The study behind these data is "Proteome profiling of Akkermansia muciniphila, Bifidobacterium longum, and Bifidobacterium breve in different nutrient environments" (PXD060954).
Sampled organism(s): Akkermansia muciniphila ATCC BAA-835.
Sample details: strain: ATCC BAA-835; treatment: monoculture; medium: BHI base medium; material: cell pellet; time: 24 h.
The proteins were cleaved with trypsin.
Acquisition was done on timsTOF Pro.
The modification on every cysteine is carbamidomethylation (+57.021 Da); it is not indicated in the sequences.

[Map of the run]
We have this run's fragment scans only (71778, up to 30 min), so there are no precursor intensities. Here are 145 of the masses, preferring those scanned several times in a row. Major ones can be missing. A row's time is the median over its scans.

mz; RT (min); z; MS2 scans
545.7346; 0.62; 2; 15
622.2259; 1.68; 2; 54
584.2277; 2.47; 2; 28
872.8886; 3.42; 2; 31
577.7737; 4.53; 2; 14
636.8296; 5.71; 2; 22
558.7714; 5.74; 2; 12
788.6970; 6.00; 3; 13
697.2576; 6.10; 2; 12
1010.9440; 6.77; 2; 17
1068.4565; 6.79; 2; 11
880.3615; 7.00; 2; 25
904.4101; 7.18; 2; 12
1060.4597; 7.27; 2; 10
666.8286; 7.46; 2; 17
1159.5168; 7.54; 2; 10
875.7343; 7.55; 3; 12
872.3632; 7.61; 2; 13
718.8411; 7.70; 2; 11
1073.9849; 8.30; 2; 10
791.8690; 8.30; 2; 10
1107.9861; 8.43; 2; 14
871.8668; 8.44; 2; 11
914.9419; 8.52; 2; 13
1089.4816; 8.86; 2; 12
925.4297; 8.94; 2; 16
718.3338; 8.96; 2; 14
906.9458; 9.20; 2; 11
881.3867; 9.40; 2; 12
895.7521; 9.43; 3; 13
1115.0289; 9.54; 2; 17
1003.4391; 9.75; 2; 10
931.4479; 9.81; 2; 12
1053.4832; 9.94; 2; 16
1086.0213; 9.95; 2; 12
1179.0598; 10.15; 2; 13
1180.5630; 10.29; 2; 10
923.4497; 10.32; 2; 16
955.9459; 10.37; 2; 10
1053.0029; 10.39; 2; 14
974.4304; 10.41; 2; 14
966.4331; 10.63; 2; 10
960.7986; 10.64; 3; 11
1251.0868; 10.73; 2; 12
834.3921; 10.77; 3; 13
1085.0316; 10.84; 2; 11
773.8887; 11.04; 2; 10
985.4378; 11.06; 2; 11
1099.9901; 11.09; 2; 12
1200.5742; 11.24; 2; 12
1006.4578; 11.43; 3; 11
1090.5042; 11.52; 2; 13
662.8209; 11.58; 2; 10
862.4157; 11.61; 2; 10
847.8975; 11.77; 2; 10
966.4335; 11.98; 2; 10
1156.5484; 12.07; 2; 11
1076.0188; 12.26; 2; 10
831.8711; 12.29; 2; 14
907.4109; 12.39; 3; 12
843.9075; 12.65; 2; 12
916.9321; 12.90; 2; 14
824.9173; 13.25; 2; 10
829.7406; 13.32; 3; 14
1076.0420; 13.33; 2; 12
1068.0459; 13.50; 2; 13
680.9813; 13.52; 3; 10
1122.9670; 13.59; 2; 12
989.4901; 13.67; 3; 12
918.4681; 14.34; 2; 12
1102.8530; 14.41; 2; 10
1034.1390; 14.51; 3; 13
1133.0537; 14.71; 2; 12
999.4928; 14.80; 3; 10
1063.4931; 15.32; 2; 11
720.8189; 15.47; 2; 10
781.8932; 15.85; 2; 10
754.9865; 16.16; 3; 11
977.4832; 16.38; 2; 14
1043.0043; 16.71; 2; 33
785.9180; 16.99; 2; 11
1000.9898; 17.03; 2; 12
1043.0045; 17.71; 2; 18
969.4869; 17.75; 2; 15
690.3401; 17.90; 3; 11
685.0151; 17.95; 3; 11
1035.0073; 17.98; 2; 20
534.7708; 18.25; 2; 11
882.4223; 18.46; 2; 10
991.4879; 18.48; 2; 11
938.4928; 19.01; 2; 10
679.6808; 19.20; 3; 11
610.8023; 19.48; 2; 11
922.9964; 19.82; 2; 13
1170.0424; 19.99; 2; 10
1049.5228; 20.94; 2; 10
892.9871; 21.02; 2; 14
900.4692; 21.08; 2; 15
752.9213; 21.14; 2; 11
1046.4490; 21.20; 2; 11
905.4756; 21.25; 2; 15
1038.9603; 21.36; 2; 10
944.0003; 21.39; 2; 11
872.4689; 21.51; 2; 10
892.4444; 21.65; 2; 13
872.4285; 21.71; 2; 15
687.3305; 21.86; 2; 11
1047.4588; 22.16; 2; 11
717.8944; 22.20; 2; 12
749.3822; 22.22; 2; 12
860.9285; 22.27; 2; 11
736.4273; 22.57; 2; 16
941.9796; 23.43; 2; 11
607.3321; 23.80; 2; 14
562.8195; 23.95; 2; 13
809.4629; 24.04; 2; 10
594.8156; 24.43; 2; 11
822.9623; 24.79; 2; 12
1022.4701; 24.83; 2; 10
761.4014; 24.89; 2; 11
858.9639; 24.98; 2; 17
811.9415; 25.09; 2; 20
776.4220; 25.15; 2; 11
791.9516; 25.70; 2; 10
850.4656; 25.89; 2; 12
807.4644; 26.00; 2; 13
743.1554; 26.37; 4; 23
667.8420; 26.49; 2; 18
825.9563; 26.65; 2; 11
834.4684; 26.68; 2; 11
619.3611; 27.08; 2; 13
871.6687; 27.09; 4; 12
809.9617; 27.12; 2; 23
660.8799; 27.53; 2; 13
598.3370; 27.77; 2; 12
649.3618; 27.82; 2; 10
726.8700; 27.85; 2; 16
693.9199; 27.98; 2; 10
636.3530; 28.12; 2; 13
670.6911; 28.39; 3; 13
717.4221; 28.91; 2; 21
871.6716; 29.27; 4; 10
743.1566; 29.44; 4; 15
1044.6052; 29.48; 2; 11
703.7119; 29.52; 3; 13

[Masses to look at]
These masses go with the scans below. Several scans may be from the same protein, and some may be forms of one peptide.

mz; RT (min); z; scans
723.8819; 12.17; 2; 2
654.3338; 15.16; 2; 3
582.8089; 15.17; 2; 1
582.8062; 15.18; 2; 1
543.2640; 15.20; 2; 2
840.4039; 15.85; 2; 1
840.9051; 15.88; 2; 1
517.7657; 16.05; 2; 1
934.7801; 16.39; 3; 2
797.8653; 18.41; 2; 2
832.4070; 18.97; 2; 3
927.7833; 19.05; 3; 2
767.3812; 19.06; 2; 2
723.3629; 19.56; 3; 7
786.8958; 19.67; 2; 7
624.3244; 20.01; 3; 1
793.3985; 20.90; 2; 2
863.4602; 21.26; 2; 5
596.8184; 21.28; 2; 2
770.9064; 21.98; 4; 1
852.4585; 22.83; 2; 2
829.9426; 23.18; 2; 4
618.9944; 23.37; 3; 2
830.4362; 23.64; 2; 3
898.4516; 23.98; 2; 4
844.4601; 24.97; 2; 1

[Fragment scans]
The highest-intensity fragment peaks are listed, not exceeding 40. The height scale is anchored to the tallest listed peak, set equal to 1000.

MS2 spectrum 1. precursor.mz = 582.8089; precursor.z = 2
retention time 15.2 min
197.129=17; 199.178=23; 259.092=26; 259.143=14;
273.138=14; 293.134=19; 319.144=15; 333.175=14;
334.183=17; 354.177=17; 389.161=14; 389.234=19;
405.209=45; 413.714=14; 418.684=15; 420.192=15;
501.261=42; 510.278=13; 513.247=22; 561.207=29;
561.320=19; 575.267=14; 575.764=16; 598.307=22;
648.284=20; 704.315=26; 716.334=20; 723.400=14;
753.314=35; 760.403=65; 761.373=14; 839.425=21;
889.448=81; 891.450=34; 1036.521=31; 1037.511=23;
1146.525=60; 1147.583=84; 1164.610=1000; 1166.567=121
Sequence: KFELEELEK (highly likely, 90%)
From: Integrase family protein (Amuc_1378, B2UKS9)
Fragment annotation:
* 389.234 = y3
* 760.403 = y6
* 889.448 = y7
* 1036.521 = y8
* 405.209 = b3
* 259.143 = b2-NH3
* 501.261 = b4-NH3
* 1164.610 = precursor

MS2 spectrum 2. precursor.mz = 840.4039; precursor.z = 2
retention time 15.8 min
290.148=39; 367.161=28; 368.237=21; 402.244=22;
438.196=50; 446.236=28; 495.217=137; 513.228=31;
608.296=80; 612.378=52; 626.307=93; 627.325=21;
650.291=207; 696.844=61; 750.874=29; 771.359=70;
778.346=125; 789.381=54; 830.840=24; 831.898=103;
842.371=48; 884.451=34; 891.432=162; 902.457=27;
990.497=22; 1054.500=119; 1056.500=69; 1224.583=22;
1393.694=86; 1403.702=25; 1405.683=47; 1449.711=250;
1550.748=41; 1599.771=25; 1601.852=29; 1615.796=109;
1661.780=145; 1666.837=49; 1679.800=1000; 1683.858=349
Sequence: ETGPAGLYLQGM(ox)GVDR (almost certain, 99%)
From: Aconitate hydratase (Amuc_0904, B2UQK1)
Fragment annotation:
* 290.148 = y2
* 446.236 = y4
* 650.291 = y6
* 778.346 = y7
* 891.432 = y8
* 1054.500 = y9
* 1224.583 = y11
* 696.844 = y13++
* 1449.711 = y14
* 1550.748 = y15
* 513.228 = b6
* 626.307 = b7
* 789.381 = b8
* 902.457 = b9
* 990.497 = y9-CH4SO
* 367.161 = b4-H2O
* 438.196 = b5-H2O
* 495.217 = b6-H2O
* 608.296 = b7-H2O
* 771.359 = b8-H2O
* 884.451 = b9-H2O
* 831.898 = precursor-NH3++
* 1679.800 = precursor

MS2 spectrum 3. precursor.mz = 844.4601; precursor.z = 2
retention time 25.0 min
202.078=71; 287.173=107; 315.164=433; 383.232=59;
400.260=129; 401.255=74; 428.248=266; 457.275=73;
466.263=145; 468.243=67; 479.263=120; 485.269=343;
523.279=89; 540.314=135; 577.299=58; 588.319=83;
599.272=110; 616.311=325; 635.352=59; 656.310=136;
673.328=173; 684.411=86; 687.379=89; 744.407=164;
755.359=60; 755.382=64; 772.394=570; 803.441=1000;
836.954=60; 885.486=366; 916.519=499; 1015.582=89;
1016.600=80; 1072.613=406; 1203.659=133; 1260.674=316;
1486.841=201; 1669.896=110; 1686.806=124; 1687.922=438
Sequence: SNLIGMGVLPLNFANK (almost certain, 99%)
From: Aconitate hydratase (Amuc_0904, B2UQK1)
Fragment annotation:
* 479.263 = y4
* 803.441 = y7
* 916.519 = y8
* 1015.582 = y9
* 1072.613 = y10
* 1203.659 = y11
* 1260.674 = y12
* 687.379 = y13++
* 1486.841 = y14
* 202.078 = b2
* 315.164 = b3
* 428.248 = b4
* 485.269 = b5
* 616.311 = b6
* 673.328 = b7
* 772.394 = b8
* 885.486 = b9
* 468.243 = b5-NH3
* 599.272 = b6-NH3
* 656.310 = b7-NH3
* 755.382 = b8-NH3
* 287.173 = a3
* 457.275 = a5
* 744.407 = a8
* 1687.922 = precursor

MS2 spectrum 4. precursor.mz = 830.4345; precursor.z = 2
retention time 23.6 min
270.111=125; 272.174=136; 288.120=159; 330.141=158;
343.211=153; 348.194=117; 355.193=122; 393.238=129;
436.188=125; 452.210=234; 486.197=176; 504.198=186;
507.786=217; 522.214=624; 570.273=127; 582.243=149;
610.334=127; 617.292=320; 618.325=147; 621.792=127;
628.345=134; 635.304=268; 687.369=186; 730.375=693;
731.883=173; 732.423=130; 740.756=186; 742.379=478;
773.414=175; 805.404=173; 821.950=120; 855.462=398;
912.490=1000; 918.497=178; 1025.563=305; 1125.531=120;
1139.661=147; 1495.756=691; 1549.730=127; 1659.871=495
Sequence: DATFSILGLDNGIAPR (almost certain, 99%)
From: Aconitate hydratase (Amuc_0904, B2UQK1) (or a close relative)
Fragment annotation:
* 272.174 = y2
* 343.211 = y3
* 742.379 = y7
* 855.462 = y8
* 912.490 = y9
* 1025.563 = y10
* 288.120 = b3
* 522.214 = b5
* 635.304 = b6
* 805.404 = b8
* 918.497 = b9
* 610.334 = y6-NH3
* 270.111 = b3-H2O
* 617.292 = b6-H2O
* 730.375 = b7-H2O
* 1659.871 = precursor
* 348.194 = int. FSI

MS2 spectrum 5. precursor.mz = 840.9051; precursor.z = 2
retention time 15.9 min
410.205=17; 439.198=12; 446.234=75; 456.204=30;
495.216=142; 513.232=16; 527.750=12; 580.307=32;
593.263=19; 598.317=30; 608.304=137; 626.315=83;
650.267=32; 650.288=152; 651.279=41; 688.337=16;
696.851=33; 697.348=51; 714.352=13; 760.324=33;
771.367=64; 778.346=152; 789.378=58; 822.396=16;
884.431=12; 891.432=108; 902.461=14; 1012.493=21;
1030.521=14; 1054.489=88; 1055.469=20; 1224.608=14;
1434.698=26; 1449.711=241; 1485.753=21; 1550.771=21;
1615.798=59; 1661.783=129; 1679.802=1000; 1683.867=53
Sequence: ETGPAGLYLQGM(ox)GVDR with an M+1 precursor (almost certain, 99%)
From: Aconitate hydratase (Amuc_0904, B2UQK1)
Fragment annotation:
* 446.234 = y4
* 593.263 = y5
* 650.288 = y6
* 778.346 = y7
* 891.432 = y8
* 1054.489 = y9
* 527.750 = y9++
* 1224.608 = y11
* 696.851 = y13++
* 1449.711 = y14
* 1550.771 = y15
* 456.204 = b5
* 513.232 = b6
* 626.315 = b7
* 789.378 = b8
* 902.461 = b9
* 1030.521 = b10
* 714.352 = y7-CH4SO
* 688.337 = y13-NH3++
* 495.216 = b6-H2O
* 608.304 = b7-H2O
* 771.367 = b8-H2O
* 1012.493 = b10-H2O
* 598.317 = a7
* 1679.802 = precursor
* 697.348 = y13++ 13C

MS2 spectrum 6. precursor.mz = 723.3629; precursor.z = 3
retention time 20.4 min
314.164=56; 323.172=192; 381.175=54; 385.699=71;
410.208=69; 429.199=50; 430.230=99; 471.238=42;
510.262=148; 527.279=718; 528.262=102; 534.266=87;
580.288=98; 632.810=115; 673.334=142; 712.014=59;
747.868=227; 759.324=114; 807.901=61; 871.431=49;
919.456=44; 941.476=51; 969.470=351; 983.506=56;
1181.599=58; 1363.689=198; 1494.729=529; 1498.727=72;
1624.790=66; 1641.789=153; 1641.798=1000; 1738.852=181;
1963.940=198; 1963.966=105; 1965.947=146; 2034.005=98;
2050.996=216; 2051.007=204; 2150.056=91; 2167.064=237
Sequence: unassigned

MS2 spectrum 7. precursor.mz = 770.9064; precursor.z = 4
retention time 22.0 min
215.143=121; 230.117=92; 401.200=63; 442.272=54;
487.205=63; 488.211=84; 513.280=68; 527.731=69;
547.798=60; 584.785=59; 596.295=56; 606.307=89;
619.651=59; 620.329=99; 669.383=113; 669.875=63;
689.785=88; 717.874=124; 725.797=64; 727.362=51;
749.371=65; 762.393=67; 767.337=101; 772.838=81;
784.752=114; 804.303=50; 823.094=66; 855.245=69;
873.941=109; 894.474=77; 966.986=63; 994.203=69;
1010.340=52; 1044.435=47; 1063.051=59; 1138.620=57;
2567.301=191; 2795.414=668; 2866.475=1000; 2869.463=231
Sequence: TLADITDARPLGIFGDSVTTDHISPAGAIR (about even, 60%)
From: Aconitate hydratase (Amuc_0904, B2UQK1), if the peptide is right
Fragment annotation:
* 619.651 = y18+++
* 2567.301 = y25
* 2795.414 = y27
* 2866.475 = y28
* 401.200 = b4
* 669.383 = b13++

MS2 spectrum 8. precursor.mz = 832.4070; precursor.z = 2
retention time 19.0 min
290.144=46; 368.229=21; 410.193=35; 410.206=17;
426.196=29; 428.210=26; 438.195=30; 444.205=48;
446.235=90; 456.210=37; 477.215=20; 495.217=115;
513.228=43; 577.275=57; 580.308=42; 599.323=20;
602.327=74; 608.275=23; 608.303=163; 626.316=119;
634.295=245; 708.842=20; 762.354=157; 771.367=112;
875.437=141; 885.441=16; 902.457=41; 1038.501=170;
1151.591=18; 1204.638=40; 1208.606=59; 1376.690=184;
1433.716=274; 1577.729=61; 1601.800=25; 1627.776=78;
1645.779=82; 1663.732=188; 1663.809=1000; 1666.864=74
Against scan 2, the neutral mass is about 15.99 Da lighter. Shared peaks include scan 2's b6, b7, b9, y2 and y4. Moved by the same mass: scan 2's y6 to 634.295, y7 to 762.354, y8 to 875.437, y9 to 1038.501, y11 to 1208.606.
Sequence: ETGPAGLYLQGMGVDR (almost certain, 99%)
From: Aconitate hydratase (Amuc_0904, B2UQK1)
Fragment annotation:
* 290.144 = y2
* 446.235 = y4
* 577.275 = y5
* 634.295 = y6
* 762.354 = y7
* 875.437 = y8
* 1038.501 = y9
* 1151.591 = y10
* 1208.606 = y11
* 1376.690 = y13
* 1433.716 = y14
* 456.210 = b5
* 513.228 = b6
* 626.316 = b7
* 902.457 = b9
* 708.842 = y14-NH3++
* 438.195 = b5-H2O
* 495.217 = b6-H2O
* 608.303 = b7-H2O
* 771.367 = b8-H2O
* 428.210 = a5
* 1663.809 = precursor

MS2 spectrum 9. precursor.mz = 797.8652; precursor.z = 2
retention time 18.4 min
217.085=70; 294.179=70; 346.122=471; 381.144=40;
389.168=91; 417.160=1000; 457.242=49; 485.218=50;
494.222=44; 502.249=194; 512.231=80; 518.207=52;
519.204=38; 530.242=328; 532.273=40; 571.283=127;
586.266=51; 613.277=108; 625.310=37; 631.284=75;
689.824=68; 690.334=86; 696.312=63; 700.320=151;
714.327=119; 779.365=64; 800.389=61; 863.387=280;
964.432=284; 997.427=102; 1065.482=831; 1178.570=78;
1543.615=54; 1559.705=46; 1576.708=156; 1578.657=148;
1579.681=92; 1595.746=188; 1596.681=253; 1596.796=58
Sequence: SEEAITTYENYFK (almost certain, 99%)
From: Aconitate hydratase (Amuc_0904, B2UQK1)
Fragment annotation:
* 294.179 = y2
* 457.242 = y3
* 571.283 = y4
* 700.320 = y5
* 863.387 = y6
* 964.432 = y7
* 1065.482 = y8
* 1178.570 = y9
* 625.310 = y10++
* 689.824 = y11++
* 346.122 = b3
* 417.160 = b4
* 530.242 = b5
* 631.284 = b6
* 512.231 = b5-H2O
* 613.277 = b6-H2O
* 714.327 = b7-H2O
* 502.249 = a5

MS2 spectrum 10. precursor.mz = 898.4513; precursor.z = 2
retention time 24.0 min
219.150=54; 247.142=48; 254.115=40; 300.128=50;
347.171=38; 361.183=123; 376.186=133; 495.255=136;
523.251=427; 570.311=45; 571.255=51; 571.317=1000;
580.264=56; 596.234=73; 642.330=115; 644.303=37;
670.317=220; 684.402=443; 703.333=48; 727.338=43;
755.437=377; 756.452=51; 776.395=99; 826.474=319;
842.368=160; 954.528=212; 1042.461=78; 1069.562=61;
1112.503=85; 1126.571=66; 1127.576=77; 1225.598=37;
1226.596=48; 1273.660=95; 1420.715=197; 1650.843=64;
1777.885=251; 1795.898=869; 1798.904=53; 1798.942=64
Sequence: FVEFFGDGAAALPLADR (almost certain, 99%)
From: Aconitate hydratase (Amuc_0904, B2UQK1)
Fragment annotation:
* 361.183 = y3
* 571.317 = y5
* 684.402 = y6
* 755.437 = y7
* 826.474 = y8
* 954.528 = y10
* 1069.562 = y11
* 1126.571 = y12
* 1273.660 = y13
* 1420.715 = y14
* 247.142 = b2
* 376.186 = b3
* 523.251 = b4
* 670.317 = b5
* 727.338 = b6
* 842.368 = b7
* 1112.503 = b11
* 1225.598 = b12
* 219.150 = a2
* 495.255 = a4
* 642.330 = a5
* 1795.898 = precursor
* 1127.576 = y12 13C
* 1226.596 = b12 13C

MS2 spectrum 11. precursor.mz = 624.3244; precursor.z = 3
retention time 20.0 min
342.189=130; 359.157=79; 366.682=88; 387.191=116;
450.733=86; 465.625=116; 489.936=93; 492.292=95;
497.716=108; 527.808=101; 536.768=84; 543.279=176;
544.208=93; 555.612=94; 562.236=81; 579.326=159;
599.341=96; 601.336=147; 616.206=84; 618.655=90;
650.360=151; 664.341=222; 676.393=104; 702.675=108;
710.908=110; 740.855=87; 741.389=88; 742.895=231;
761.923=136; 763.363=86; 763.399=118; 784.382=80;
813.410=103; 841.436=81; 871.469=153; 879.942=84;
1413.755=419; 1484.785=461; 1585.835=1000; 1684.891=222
Sequence: EGVTATDLALHVTQM(ox)LR (almost certain, 99%)
From: Aconitate hydratase (Amuc_0904, B2UQK1)
Fragment annotation:
* 664.341 = y5
* 763.399 = y6
* 450.733 = y7++
* 599.341 = y10++
* 1413.755 = y12
* 1484.785 = y13
* 742.895 = y13++
* 1585.835 = y14
* 1684.891 = y15
* 871.469 = y16++
* 387.191 = b4
* 618.655 = precursor-NH3+++

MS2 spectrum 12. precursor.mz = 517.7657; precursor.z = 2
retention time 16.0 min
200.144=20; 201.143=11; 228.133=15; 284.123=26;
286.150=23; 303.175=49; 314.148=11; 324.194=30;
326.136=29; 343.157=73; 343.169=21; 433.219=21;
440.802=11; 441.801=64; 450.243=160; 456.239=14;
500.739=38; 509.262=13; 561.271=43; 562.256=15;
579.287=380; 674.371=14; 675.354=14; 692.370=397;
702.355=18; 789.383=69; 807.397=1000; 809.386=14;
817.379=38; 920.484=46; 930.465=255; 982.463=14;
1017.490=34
Sequence: NLDIEFQR (almost certain, 99%)
From: Aconitate hydratase (Amuc_0904, B2UQK1)
Fragment annotation:
* 303.175 = y2
* 450.243 = y3
* 579.287 = y4
* 692.370 = y5
* 807.397 = y6
* 920.484 = y7
* 228.133 = b2
* 343.157 = b3
* 456.239 = b4
* 286.150 = y2-NH3
* 433.219 = y3-NH3
* 561.271 = y4-H2O
* 562.256 = y4-NH3
* 674.371 = y5-H2O
* 675.354 = y5-NH3
* 789.383 = y6-H2O
* 326.136 = b3-NH3
* 509.262 = precursor-NH3++

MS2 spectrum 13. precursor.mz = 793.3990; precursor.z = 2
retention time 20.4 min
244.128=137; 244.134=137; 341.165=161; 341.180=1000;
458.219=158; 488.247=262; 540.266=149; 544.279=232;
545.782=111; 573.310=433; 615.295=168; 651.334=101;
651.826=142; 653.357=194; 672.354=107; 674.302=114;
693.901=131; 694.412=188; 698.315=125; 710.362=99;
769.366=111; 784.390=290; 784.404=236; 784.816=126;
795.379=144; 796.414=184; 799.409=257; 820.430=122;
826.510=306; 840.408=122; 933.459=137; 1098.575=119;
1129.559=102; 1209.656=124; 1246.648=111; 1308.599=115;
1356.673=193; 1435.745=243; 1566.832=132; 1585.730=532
Sequence: EGVTATDLALHVTQM (more likely than not, 80%)
From: Aconitate hydratase (Amuc_0904, B2UQK1), if the peptide is right
Fragment annotation:
* 615.295 = y5
* 799.409 = y7
* 458.219 = b5
* 674.302 = b7
* 710.362 = y6-H2O
* 769.366 = b8-H2O
* 840.408 = b9-H2O
* 545.782 = b11-H2O++
* 784.390 = precursor-H2O++

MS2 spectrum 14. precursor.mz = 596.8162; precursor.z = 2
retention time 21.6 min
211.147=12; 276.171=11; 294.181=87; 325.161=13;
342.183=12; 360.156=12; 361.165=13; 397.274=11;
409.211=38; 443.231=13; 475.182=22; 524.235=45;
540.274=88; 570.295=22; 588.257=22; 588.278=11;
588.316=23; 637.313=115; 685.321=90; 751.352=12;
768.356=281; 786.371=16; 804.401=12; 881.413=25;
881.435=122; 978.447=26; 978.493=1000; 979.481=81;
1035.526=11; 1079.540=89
Sequence: ITPLMLDDFK (almost certain, 99%)
From: Integrase family protein (Amuc_1378, B2UKS9)
Fragment annotation:
* 294.181 = y2
* 409.211 = y3
* 524.235 = y4
* 637.313 = y5
* 768.356 = y6
* 881.435 = y7
* 978.493 = y8
* 1079.540 = y9
* 540.274 = y9++
* 276.171 = y2-H2O
* 342.183 = int. PLM
* 360.156 = int. MLD
* 443.231 = int. TPLM
* 475.182 = int. MLDD
* 570.295 = int. PLMLD
* 685.321 = int. PLMLDD

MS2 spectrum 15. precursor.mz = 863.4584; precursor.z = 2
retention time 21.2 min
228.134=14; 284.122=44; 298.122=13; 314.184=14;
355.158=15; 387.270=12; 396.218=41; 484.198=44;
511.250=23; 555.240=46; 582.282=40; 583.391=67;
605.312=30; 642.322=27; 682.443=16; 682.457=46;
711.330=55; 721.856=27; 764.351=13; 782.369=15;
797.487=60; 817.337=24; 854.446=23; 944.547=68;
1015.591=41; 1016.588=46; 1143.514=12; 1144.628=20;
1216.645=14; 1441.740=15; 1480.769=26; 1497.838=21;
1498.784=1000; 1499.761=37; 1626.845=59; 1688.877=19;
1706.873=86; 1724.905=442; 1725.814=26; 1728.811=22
Sequence: VQPADAEAFDVPVIVR (almost certain, 99%)
From: Aconitate hydratase (Amuc_0904, B2UQK1)
Fragment annotation:
* 387.270 = y3
* 583.391 = y5
* 682.457 = y6
* 797.487 = y7
* 944.547 = y8
* 1015.591 = y9
* 1144.628 = y10
* 1498.784 = y14
* 1626.845 = y15
* 228.134 = b2
* 396.218 = b4
* 511.250 = b5
* 582.282 = b6
* 711.330 = b7
* 782.369 = b8
* 1143.514 = b11
* 1480.769 = y14-H2O
* 764.351 = b8-H2O
* 854.446 = precursor-H2O++
* 284.122 = int. PAD
* 355.158 = int. PADA
* 555.240 = int. PADAEA
* 1016.588 = y9 13C

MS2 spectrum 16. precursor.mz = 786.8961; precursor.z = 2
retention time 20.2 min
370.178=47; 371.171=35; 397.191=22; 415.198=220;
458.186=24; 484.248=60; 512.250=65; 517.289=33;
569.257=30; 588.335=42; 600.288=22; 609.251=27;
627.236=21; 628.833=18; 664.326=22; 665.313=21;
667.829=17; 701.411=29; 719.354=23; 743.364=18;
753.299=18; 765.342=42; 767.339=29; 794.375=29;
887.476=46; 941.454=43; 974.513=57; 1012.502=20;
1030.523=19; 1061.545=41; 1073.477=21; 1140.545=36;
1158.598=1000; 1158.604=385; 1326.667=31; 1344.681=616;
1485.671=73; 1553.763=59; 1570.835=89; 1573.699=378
Sequence: DIWPSSGEIAEAVAK (about even, 60%); DLWPSSGEIAEAVAK (less likely, 35%)
These differ only by I and L, which have the same mass.
From: Aconitate hydratase (Amuc_0904, B2UQK1)
Fragment annotation, taking the likeliest candidate:
* 588.335 = y6
* 701.411 = y7
* 887.476 = y9
* 974.513 = y10
* 1061.545 = y11
* 1158.598 = y12
* 1344.681 = y13
* 415.198 = b3
* 512.250 = b4
* 1326.667 = y13-H2O
* 664.326 = y13-NH3++
* 397.191 = b3-H2O
* 371.171 = int. WPS
* 458.186 = int. PSSGE

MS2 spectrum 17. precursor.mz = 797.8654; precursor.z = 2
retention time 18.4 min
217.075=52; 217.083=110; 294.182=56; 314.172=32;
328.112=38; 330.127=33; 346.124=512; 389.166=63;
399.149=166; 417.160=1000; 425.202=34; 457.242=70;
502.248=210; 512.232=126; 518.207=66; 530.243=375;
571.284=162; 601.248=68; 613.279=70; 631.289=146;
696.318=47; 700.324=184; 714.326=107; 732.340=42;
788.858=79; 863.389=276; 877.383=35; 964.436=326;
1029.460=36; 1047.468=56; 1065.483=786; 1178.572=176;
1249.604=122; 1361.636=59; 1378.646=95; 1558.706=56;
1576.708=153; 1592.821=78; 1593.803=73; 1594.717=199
The same precursor as scan 9 and at about the same time. The peaks in common include scan 9's y2, y3, y4, y5, y6, y7, y8 and y9.
Sequence: SEEAITTYENYFK (almost certain, 99%)
From: Aconitate hydratase (Amuc_0904, B2UQK1)
Fragment annotation:
* 294.182 = y2
* 457.242 = y3
* 571.284 = y4
* 700.324 = y5
* 863.389 = y6
* 964.436 = y7
* 1065.483 = y8
* 1178.572 = y9
* 1249.604 = y10
* 1378.646 = y11
* 217.083 = b2
* 346.124 = b3
* 417.160 = b4
* 530.243 = b5
* 631.289 = b6
* 732.340 = b7
* 1047.468 = y8-H2O
* 1361.636 = y11-NH3
* 328.112 = b3-H2O
* 399.149 = b4-H2O
* 512.232 = b5-H2O
* 613.279 = b6-H2O
* 714.326 = b7-H2O
* 877.383 = b8-H2O
* 389.166 = a4
* 502.248 = a5
* 788.858 = precursor-H2O++
* 1594.717 = precursor
* 314.172 = int. EAI
* 330.127 = int. EEA

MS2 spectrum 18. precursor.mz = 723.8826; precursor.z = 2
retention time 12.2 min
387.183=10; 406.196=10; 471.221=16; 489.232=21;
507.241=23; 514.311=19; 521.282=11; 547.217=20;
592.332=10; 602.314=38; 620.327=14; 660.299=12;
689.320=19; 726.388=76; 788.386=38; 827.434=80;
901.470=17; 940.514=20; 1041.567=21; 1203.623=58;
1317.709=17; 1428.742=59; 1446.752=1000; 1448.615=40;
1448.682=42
Sequence: ELYTITPDKNPR (almost certain, 99%)
From: Aconitate hydratase (Amuc_0904, B2UQK1)
Fragment annotation:
* 514.311 = y4
* 726.388 = y6
* 827.434 = y7
* 940.514 = y8
* 1041.567 = y9
* 521.282 = y9++
* 1317.709 = y11
* 406.196 = b3
* 507.241 = b4
* 620.327 = b5
* 489.232 = b4-H2O
* 602.314 = b5-H2O
* 592.332 = a5
* 1446.752 = precursor
Further peaks fit a co-eluting peptide: LSDACIVTSDNPR [z=2] - b4 387.183, b5 547.217, b6 660.299, y6 689.320, y7 788.386, y8 901.470

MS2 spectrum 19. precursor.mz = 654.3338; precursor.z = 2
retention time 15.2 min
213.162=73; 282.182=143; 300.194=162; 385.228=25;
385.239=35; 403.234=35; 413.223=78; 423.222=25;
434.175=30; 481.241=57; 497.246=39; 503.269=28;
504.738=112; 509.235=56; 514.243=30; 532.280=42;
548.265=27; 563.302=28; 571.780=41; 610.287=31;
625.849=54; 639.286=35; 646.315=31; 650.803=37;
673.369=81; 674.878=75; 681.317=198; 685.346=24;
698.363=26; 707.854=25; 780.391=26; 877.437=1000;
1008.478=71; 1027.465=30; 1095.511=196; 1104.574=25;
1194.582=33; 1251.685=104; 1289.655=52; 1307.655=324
Sequence: LVSMPVAEGGYGK (almost certain, 99%)
From: Aconitate hydratase (Amuc_0904, B2UQK1)
Fragment annotation:
* 481.241 = y5
* 610.287 = y6
* 681.317 = y7
* 780.391 = y8
* 877.437 = y9
* 1008.478 = y10
* 504.738 = y10++
* 1095.511 = y11
* 548.265 = y11++
* 1194.582 = y12
* 213.162 = b2
* 300.194 = b3
* 282.182 = b3-H2O
* 413.223 = b4-H2O

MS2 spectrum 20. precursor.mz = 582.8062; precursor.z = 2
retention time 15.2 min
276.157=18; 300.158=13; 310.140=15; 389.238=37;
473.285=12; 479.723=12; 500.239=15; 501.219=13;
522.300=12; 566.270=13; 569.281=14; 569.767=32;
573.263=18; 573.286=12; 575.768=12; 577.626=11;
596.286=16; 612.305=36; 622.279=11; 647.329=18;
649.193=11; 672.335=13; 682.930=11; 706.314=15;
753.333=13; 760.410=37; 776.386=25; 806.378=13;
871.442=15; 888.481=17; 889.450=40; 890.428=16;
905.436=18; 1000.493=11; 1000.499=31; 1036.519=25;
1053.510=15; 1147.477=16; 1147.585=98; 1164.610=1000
Same precursor as scan 1 and at about the same time. Shared peaks include scan 1's y3, y6 and y8.
Sequence: KFELEELEK (highly likely, 90%)
From: Integrase family protein (Amuc_1378, B2UKS9)
Fragment annotation:
* 276.157 = y2
* 389.238 = y3
* 760.410 = y6
* 1036.519 = y8
* 647.329 = b5
* 776.386 = b6
* 889.450 = b7
* 871.442 = b7-H2O
* 1000.499 = b8-H2O
* 1164.610 = precursor

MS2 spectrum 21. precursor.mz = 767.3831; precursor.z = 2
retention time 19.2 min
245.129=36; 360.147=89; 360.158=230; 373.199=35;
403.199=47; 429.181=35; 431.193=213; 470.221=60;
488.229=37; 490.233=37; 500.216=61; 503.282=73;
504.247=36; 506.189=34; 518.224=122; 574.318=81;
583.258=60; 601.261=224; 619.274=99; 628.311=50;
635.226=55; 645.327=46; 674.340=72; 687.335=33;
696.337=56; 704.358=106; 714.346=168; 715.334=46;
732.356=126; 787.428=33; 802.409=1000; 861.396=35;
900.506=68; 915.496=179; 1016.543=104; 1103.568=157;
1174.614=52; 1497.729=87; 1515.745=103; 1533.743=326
Sequence: unknown

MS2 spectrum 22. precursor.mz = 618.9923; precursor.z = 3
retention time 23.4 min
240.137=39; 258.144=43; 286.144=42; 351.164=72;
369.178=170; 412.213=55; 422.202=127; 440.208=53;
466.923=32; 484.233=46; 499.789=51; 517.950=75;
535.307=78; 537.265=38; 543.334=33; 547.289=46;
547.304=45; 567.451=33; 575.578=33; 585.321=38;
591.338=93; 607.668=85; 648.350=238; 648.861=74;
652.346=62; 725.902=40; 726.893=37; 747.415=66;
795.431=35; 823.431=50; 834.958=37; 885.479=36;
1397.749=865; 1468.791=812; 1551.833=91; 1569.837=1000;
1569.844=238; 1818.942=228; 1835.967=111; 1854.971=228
Against scan 11, this peptide measures about 16.00 Da lighter. Shifted by that mass, divided by the ion's charge: scan 11's y5 to 648.350, y6 to 747.415, y10++ to 591.338, y12 to 1397.749, y13 to 1468.791.
Sequence: EGVTATDLALHVTQMLR (almost certain, 99%)
From: Aconitate hydratase (Amuc_0904, B2UQK1)
Fragment annotation:
* 547.304 = y4
* 648.350 = y5
* 747.415 = y6
* 591.338 = y10++
* 648.861 = y11++
* 1397.749 = y12
* 1468.791 = y13
* 1569.844 = y14
* 834.958 = y15++
* 286.144 = b3
* 725.902 = y13-H2O++
* 1551.833 = y14-H2O
* 369.178 = b4-H2O
* 440.208 = b5-H2O
* 258.144 = a3
* 1854.971 = precursor

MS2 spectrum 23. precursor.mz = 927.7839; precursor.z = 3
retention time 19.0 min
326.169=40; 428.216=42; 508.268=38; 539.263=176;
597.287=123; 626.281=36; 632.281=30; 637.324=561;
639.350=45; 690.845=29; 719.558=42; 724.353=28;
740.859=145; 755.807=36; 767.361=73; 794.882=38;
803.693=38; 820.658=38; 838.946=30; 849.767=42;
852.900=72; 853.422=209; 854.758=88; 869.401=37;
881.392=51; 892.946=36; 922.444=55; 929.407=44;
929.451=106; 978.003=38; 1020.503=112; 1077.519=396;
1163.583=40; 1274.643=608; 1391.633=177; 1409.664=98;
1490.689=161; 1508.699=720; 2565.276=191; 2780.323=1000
Sequence: ESPEVTVSMHSPAGVPVPVDGFSQEAK (about even, 60%)
From: Aconitate hydratase (Amuc_0904, B2UQK1), if the peptide is right
Fragment annotation:
* 881.392 = y8
* 1077.519 = y10
* 539.263 = y10++
* 637.324 = y12++
* 1020.503 = y20++
* 2565.276 = y25
* 1409.664 = b14
* 1508.699 = b15
* 852.900 = b17++
* 1274.643 = y25-NH3++
* 724.353 = b7-H2O
* 632.281 = b12-H2O++
* 1391.633 = b14-H2O
* 1490.689 = b15-H2O
* 326.169 = int. PEV

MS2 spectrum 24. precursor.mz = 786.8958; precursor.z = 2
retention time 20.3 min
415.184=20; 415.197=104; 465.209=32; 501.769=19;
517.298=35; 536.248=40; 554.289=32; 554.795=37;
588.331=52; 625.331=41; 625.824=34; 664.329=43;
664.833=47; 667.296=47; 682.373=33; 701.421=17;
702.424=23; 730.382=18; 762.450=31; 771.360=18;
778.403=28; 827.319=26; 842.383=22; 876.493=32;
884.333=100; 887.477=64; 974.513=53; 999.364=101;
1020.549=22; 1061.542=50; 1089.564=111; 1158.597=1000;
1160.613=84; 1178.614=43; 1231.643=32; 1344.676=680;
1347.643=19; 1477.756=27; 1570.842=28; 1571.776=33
Sequence: DIWPSSGEIAEAVAK (about even, 60%); DLWPSSGEIAEAVAK (less likely, 35%)
These differ only by I and L, which have the same mass.
From: Aconitate hydratase (Amuc_0904, B2UQK1)
Fragment annotation, taking the likeliest candidate:
* 517.298 = y5
* 588.331 = y6
* 701.421 = y7
* 887.477 = y9
* 974.513 = y10
* 1061.542 = y11
* 1158.597 = y12
* 1344.676 = y13
* 415.197 = b3
* 664.329 = y13-NH3++
* 664.833 = y13-NH3++ 13C
Further peaks fit a co-eluting peptide: DGIIHLINSGSAALDGCMACTGK [z=3] - y4 465.209, y5 536.248, b7 762.450, y7 827.319, b8 876.493, y9 999.364, b10 1020.549, b12 1178.614, b15 1477.756

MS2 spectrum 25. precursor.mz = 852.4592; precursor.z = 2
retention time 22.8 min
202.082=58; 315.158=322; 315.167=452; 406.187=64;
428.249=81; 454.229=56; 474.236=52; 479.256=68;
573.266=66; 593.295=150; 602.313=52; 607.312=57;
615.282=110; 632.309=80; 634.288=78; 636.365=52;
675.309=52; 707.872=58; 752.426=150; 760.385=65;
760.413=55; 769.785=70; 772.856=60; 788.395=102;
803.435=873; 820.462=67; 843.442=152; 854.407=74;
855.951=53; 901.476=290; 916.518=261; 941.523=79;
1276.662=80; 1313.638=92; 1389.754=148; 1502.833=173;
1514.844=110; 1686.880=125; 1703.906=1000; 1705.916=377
Relative to scan 3, this peptide measures about 16.00 Da heavier. Shared peaks include that scan's b2, b3, b4, y4, y7 and y8. Shifted by that mass: scan 3's b6 to 632.309, b8 to 788.395, b9 to 901.476, y12 to 1276.662, y14 to 1502.833.
Sequence: SNLIGM(ox)GVLPLNFANK (almost certain, 99%)
From: Aconitate hydratase (Amuc_0904, B2UQK1)
Fragment annotation:
* 479.256 = y4
* 593.295 = y5
* 803.435 = y7
* 916.518 = y8
* 1276.662 = y12
* 1389.754 = y13
* 1502.833 = y14
* 202.082 = b2
* 315.167 = b3
* 428.249 = b4
* 632.309 = b6
* 788.395 = b8
* 901.476 = b9
* 615.282 = b6-NH3
* 820.462 = precursor-CH4SO++
* 843.442 = precursor-H2O++
* 1703.906 = precursor

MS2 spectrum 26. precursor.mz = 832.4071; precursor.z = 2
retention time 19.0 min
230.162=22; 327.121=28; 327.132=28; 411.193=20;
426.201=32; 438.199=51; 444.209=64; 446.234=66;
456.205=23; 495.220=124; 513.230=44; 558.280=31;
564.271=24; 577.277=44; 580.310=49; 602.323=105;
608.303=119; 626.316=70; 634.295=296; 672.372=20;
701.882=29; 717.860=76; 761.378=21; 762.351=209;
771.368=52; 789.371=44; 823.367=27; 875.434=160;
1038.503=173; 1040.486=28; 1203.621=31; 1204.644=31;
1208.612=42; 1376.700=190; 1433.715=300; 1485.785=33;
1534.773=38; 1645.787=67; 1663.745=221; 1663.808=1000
The same precursor as scan 8 and at about the same time. Shared peaks include that scan's y5, y6, y7, y8, y9, y11, y13 and y14.
Sequence: ETGPAGLYLQGMGVDR (almost certain, 99%)
From: Aconitate hydratase (Amuc_0904, B2UQK1)
Fragment annotation:
* 446.234 = y4
* 577.277 = y5
* 634.295 = y6
* 762.351 = y7
* 875.434 = y8
* 1038.503 = y9
* 1208.612 = y11
* 1376.700 = y13
* 1433.715 = y14
* 1534.773 = y15
* 456.205 = b5
* 513.230 = b6
* 626.316 = b7
* 789.371 = b8
* 438.199 = b5-H2O
* 495.220 = b6-H2O
* 608.303 = b7-H2O
* 771.368 = b8-H2O
* 761.378 = a8
* 1663.808 = precursor

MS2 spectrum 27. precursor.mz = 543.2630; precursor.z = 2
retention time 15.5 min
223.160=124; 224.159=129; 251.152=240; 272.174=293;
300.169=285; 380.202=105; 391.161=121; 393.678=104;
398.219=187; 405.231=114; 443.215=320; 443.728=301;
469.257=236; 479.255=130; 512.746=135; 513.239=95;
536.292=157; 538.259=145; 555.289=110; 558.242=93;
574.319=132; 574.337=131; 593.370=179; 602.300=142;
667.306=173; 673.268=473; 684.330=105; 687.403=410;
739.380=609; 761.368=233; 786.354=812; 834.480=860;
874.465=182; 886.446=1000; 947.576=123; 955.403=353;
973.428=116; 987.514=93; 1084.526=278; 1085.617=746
Sequence: LWLDDHMR (almost certain, 99%)
From: Integrase family protein (Amuc_1378, B2UKS9)
Fragment annotation:
* 443.215 = y3
* 558.242 = y4
* 673.268 = y5
* 786.354 = y6
* 393.678 = y6++
* 300.169 = b2
* 955.403 = y7-NH3
* 272.174 = a2

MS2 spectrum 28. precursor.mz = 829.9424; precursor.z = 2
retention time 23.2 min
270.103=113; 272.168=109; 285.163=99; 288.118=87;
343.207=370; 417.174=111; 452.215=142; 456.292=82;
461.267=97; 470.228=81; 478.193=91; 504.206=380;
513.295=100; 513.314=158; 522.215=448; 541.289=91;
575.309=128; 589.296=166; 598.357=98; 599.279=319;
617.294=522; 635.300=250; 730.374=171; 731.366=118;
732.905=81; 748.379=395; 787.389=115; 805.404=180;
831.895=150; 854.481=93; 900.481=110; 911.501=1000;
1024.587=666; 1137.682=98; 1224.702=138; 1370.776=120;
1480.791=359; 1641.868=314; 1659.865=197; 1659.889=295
Sequence: DATFSILGLNNGIAPR (almost certain, 99%)
From: Aconitate hydratase (Amuc_0904, B2UQK1)
Fragment annotation:
* 272.168 = y2
* 343.207 = y3
* 456.292 = y4
* 513.314 = y5
* 854.481 = y8
* 911.501 = y9
* 1024.587 = y10
* 1224.702 = y12
* 288.118 = b3
* 522.215 = b5
* 635.300 = b6
* 748.379 = b7
* 805.404 = b8
* 417.174 = b4-H2O
* 504.206 = b5-H2O
* 617.294 = b6-H2O
* 730.374 = b7-H2O
* 787.389 = b8-H2O
* 900.481 = b9-H2O

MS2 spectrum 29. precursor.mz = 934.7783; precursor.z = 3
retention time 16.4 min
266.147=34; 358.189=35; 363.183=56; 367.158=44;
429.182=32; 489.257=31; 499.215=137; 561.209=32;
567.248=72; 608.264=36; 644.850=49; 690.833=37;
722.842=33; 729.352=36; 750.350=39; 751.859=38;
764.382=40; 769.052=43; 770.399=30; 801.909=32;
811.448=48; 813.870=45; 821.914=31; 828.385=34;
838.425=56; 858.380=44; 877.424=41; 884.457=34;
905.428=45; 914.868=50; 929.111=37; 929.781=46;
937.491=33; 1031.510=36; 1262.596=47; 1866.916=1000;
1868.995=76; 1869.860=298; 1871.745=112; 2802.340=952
Sequence: unknown

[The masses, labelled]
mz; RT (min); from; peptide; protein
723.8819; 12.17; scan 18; ELYTITPDKNPR; Aconitate hydratase (B2UQK1)
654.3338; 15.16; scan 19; LVSMPVAEGGYGK; Aconitate hydratase (B2UQK1)
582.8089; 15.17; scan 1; KFELEELEK; Integrase family protein (B2UKS9)
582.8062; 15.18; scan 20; KFELEELEK; Integrase family protein (B2UKS9)
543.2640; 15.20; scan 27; LWLDDHMR; Integrase family protein (B2UKS9)
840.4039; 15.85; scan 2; ETGPAGLYLQGM(ox)GVDR; Aconitate hydratase (B2UQK1)
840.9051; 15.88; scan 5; ETGPAGLYLQGM(ox)GVDR with an M+1 precursor; Aconitate hydratase (B2UQK1)
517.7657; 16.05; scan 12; NLDIEFQR; Aconitate hydratase (B2UQK1)
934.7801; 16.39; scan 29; unknown; -
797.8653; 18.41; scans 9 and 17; SEEAITTYENYFK; Aconitate hydratase (B2UQK1)
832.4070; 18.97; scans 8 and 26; ETGPAGLYLQGMGVDR; Aconitate hydratase (B2UQK1)
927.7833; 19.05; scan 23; ESPEVTVSMHSPAGVPVPVDGFSQEAK (uncertain); Aconitate hydratase (B2UQK1), if the peptide is right
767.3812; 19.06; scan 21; unknown; -
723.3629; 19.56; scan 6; unknown; -
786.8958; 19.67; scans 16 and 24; DIWPSSGEIAEAVAK (I or L uncertain); Aconitate hydratase (B2UQK1)
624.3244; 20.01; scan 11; EGVTATDLALHVTQM(ox)LR; Aconitate hydratase (B2UQK1)
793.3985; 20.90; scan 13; EGVTATDLALHVTQM (uncertain); Aconitate hydratase (B2UQK1), if the peptide is right
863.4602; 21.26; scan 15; VQPADAEAFDVPVIVR; Aconitate hydratase (B2UQK1)
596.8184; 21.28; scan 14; ITPLMLDDFK; Integrase family protein (B2UKS9)
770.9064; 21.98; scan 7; TLADITDARPLGIFGDSVTTDHISPAGAIR (uncertain); Aconitate hydratase (B2UQK1), if the peptide is right
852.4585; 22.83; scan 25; SNLIGM(ox)GVLPLNFANK; Aconitate hydratase (B2UQK1)
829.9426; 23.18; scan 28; DATFSILGLNNGIAPR; Aconitate hydratase (B2UQK1)
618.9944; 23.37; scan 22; EGVTATDLALHVTQMLR; Aconitate hydratase (B2UQK1)
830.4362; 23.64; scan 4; DATFSILGLDNGIAPR; Aconitate hydratase (B2UQK1) (or a close relative)
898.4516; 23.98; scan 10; FVEFFGDGAAALPLADR; Aconitate hydratase (B2UQK1)
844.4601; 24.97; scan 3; SNLIGMGVLPLNFANK; Aconitate hydratase (B2UQK1)

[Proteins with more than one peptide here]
- Scans 1, 14, 20 and 27: 3 peptides of Integrase family protein (Amuc_1378, B2UKS9). These scans cover residues 111-118, 155-164 and 217-225 of its 416 residues.
- Scans 2, 3, 4, 5, 8, 9, 10, 11, 12, 15, 16, 17, 18, 19, 22, 24, 25, 26 and 28: 12 peptides of Aconitate hydratase (Amuc_0904, B2UQK1). These scans cover residues 143-150, 254-270, 278-294, 327-339, 391-403, 596-610, 619-630, 696-711, 829-844, 855-870 and 877-892 of its 917 residues. 1 of the peptides could also come from a close relative. Scans 7, 13 and 23 may belong here too.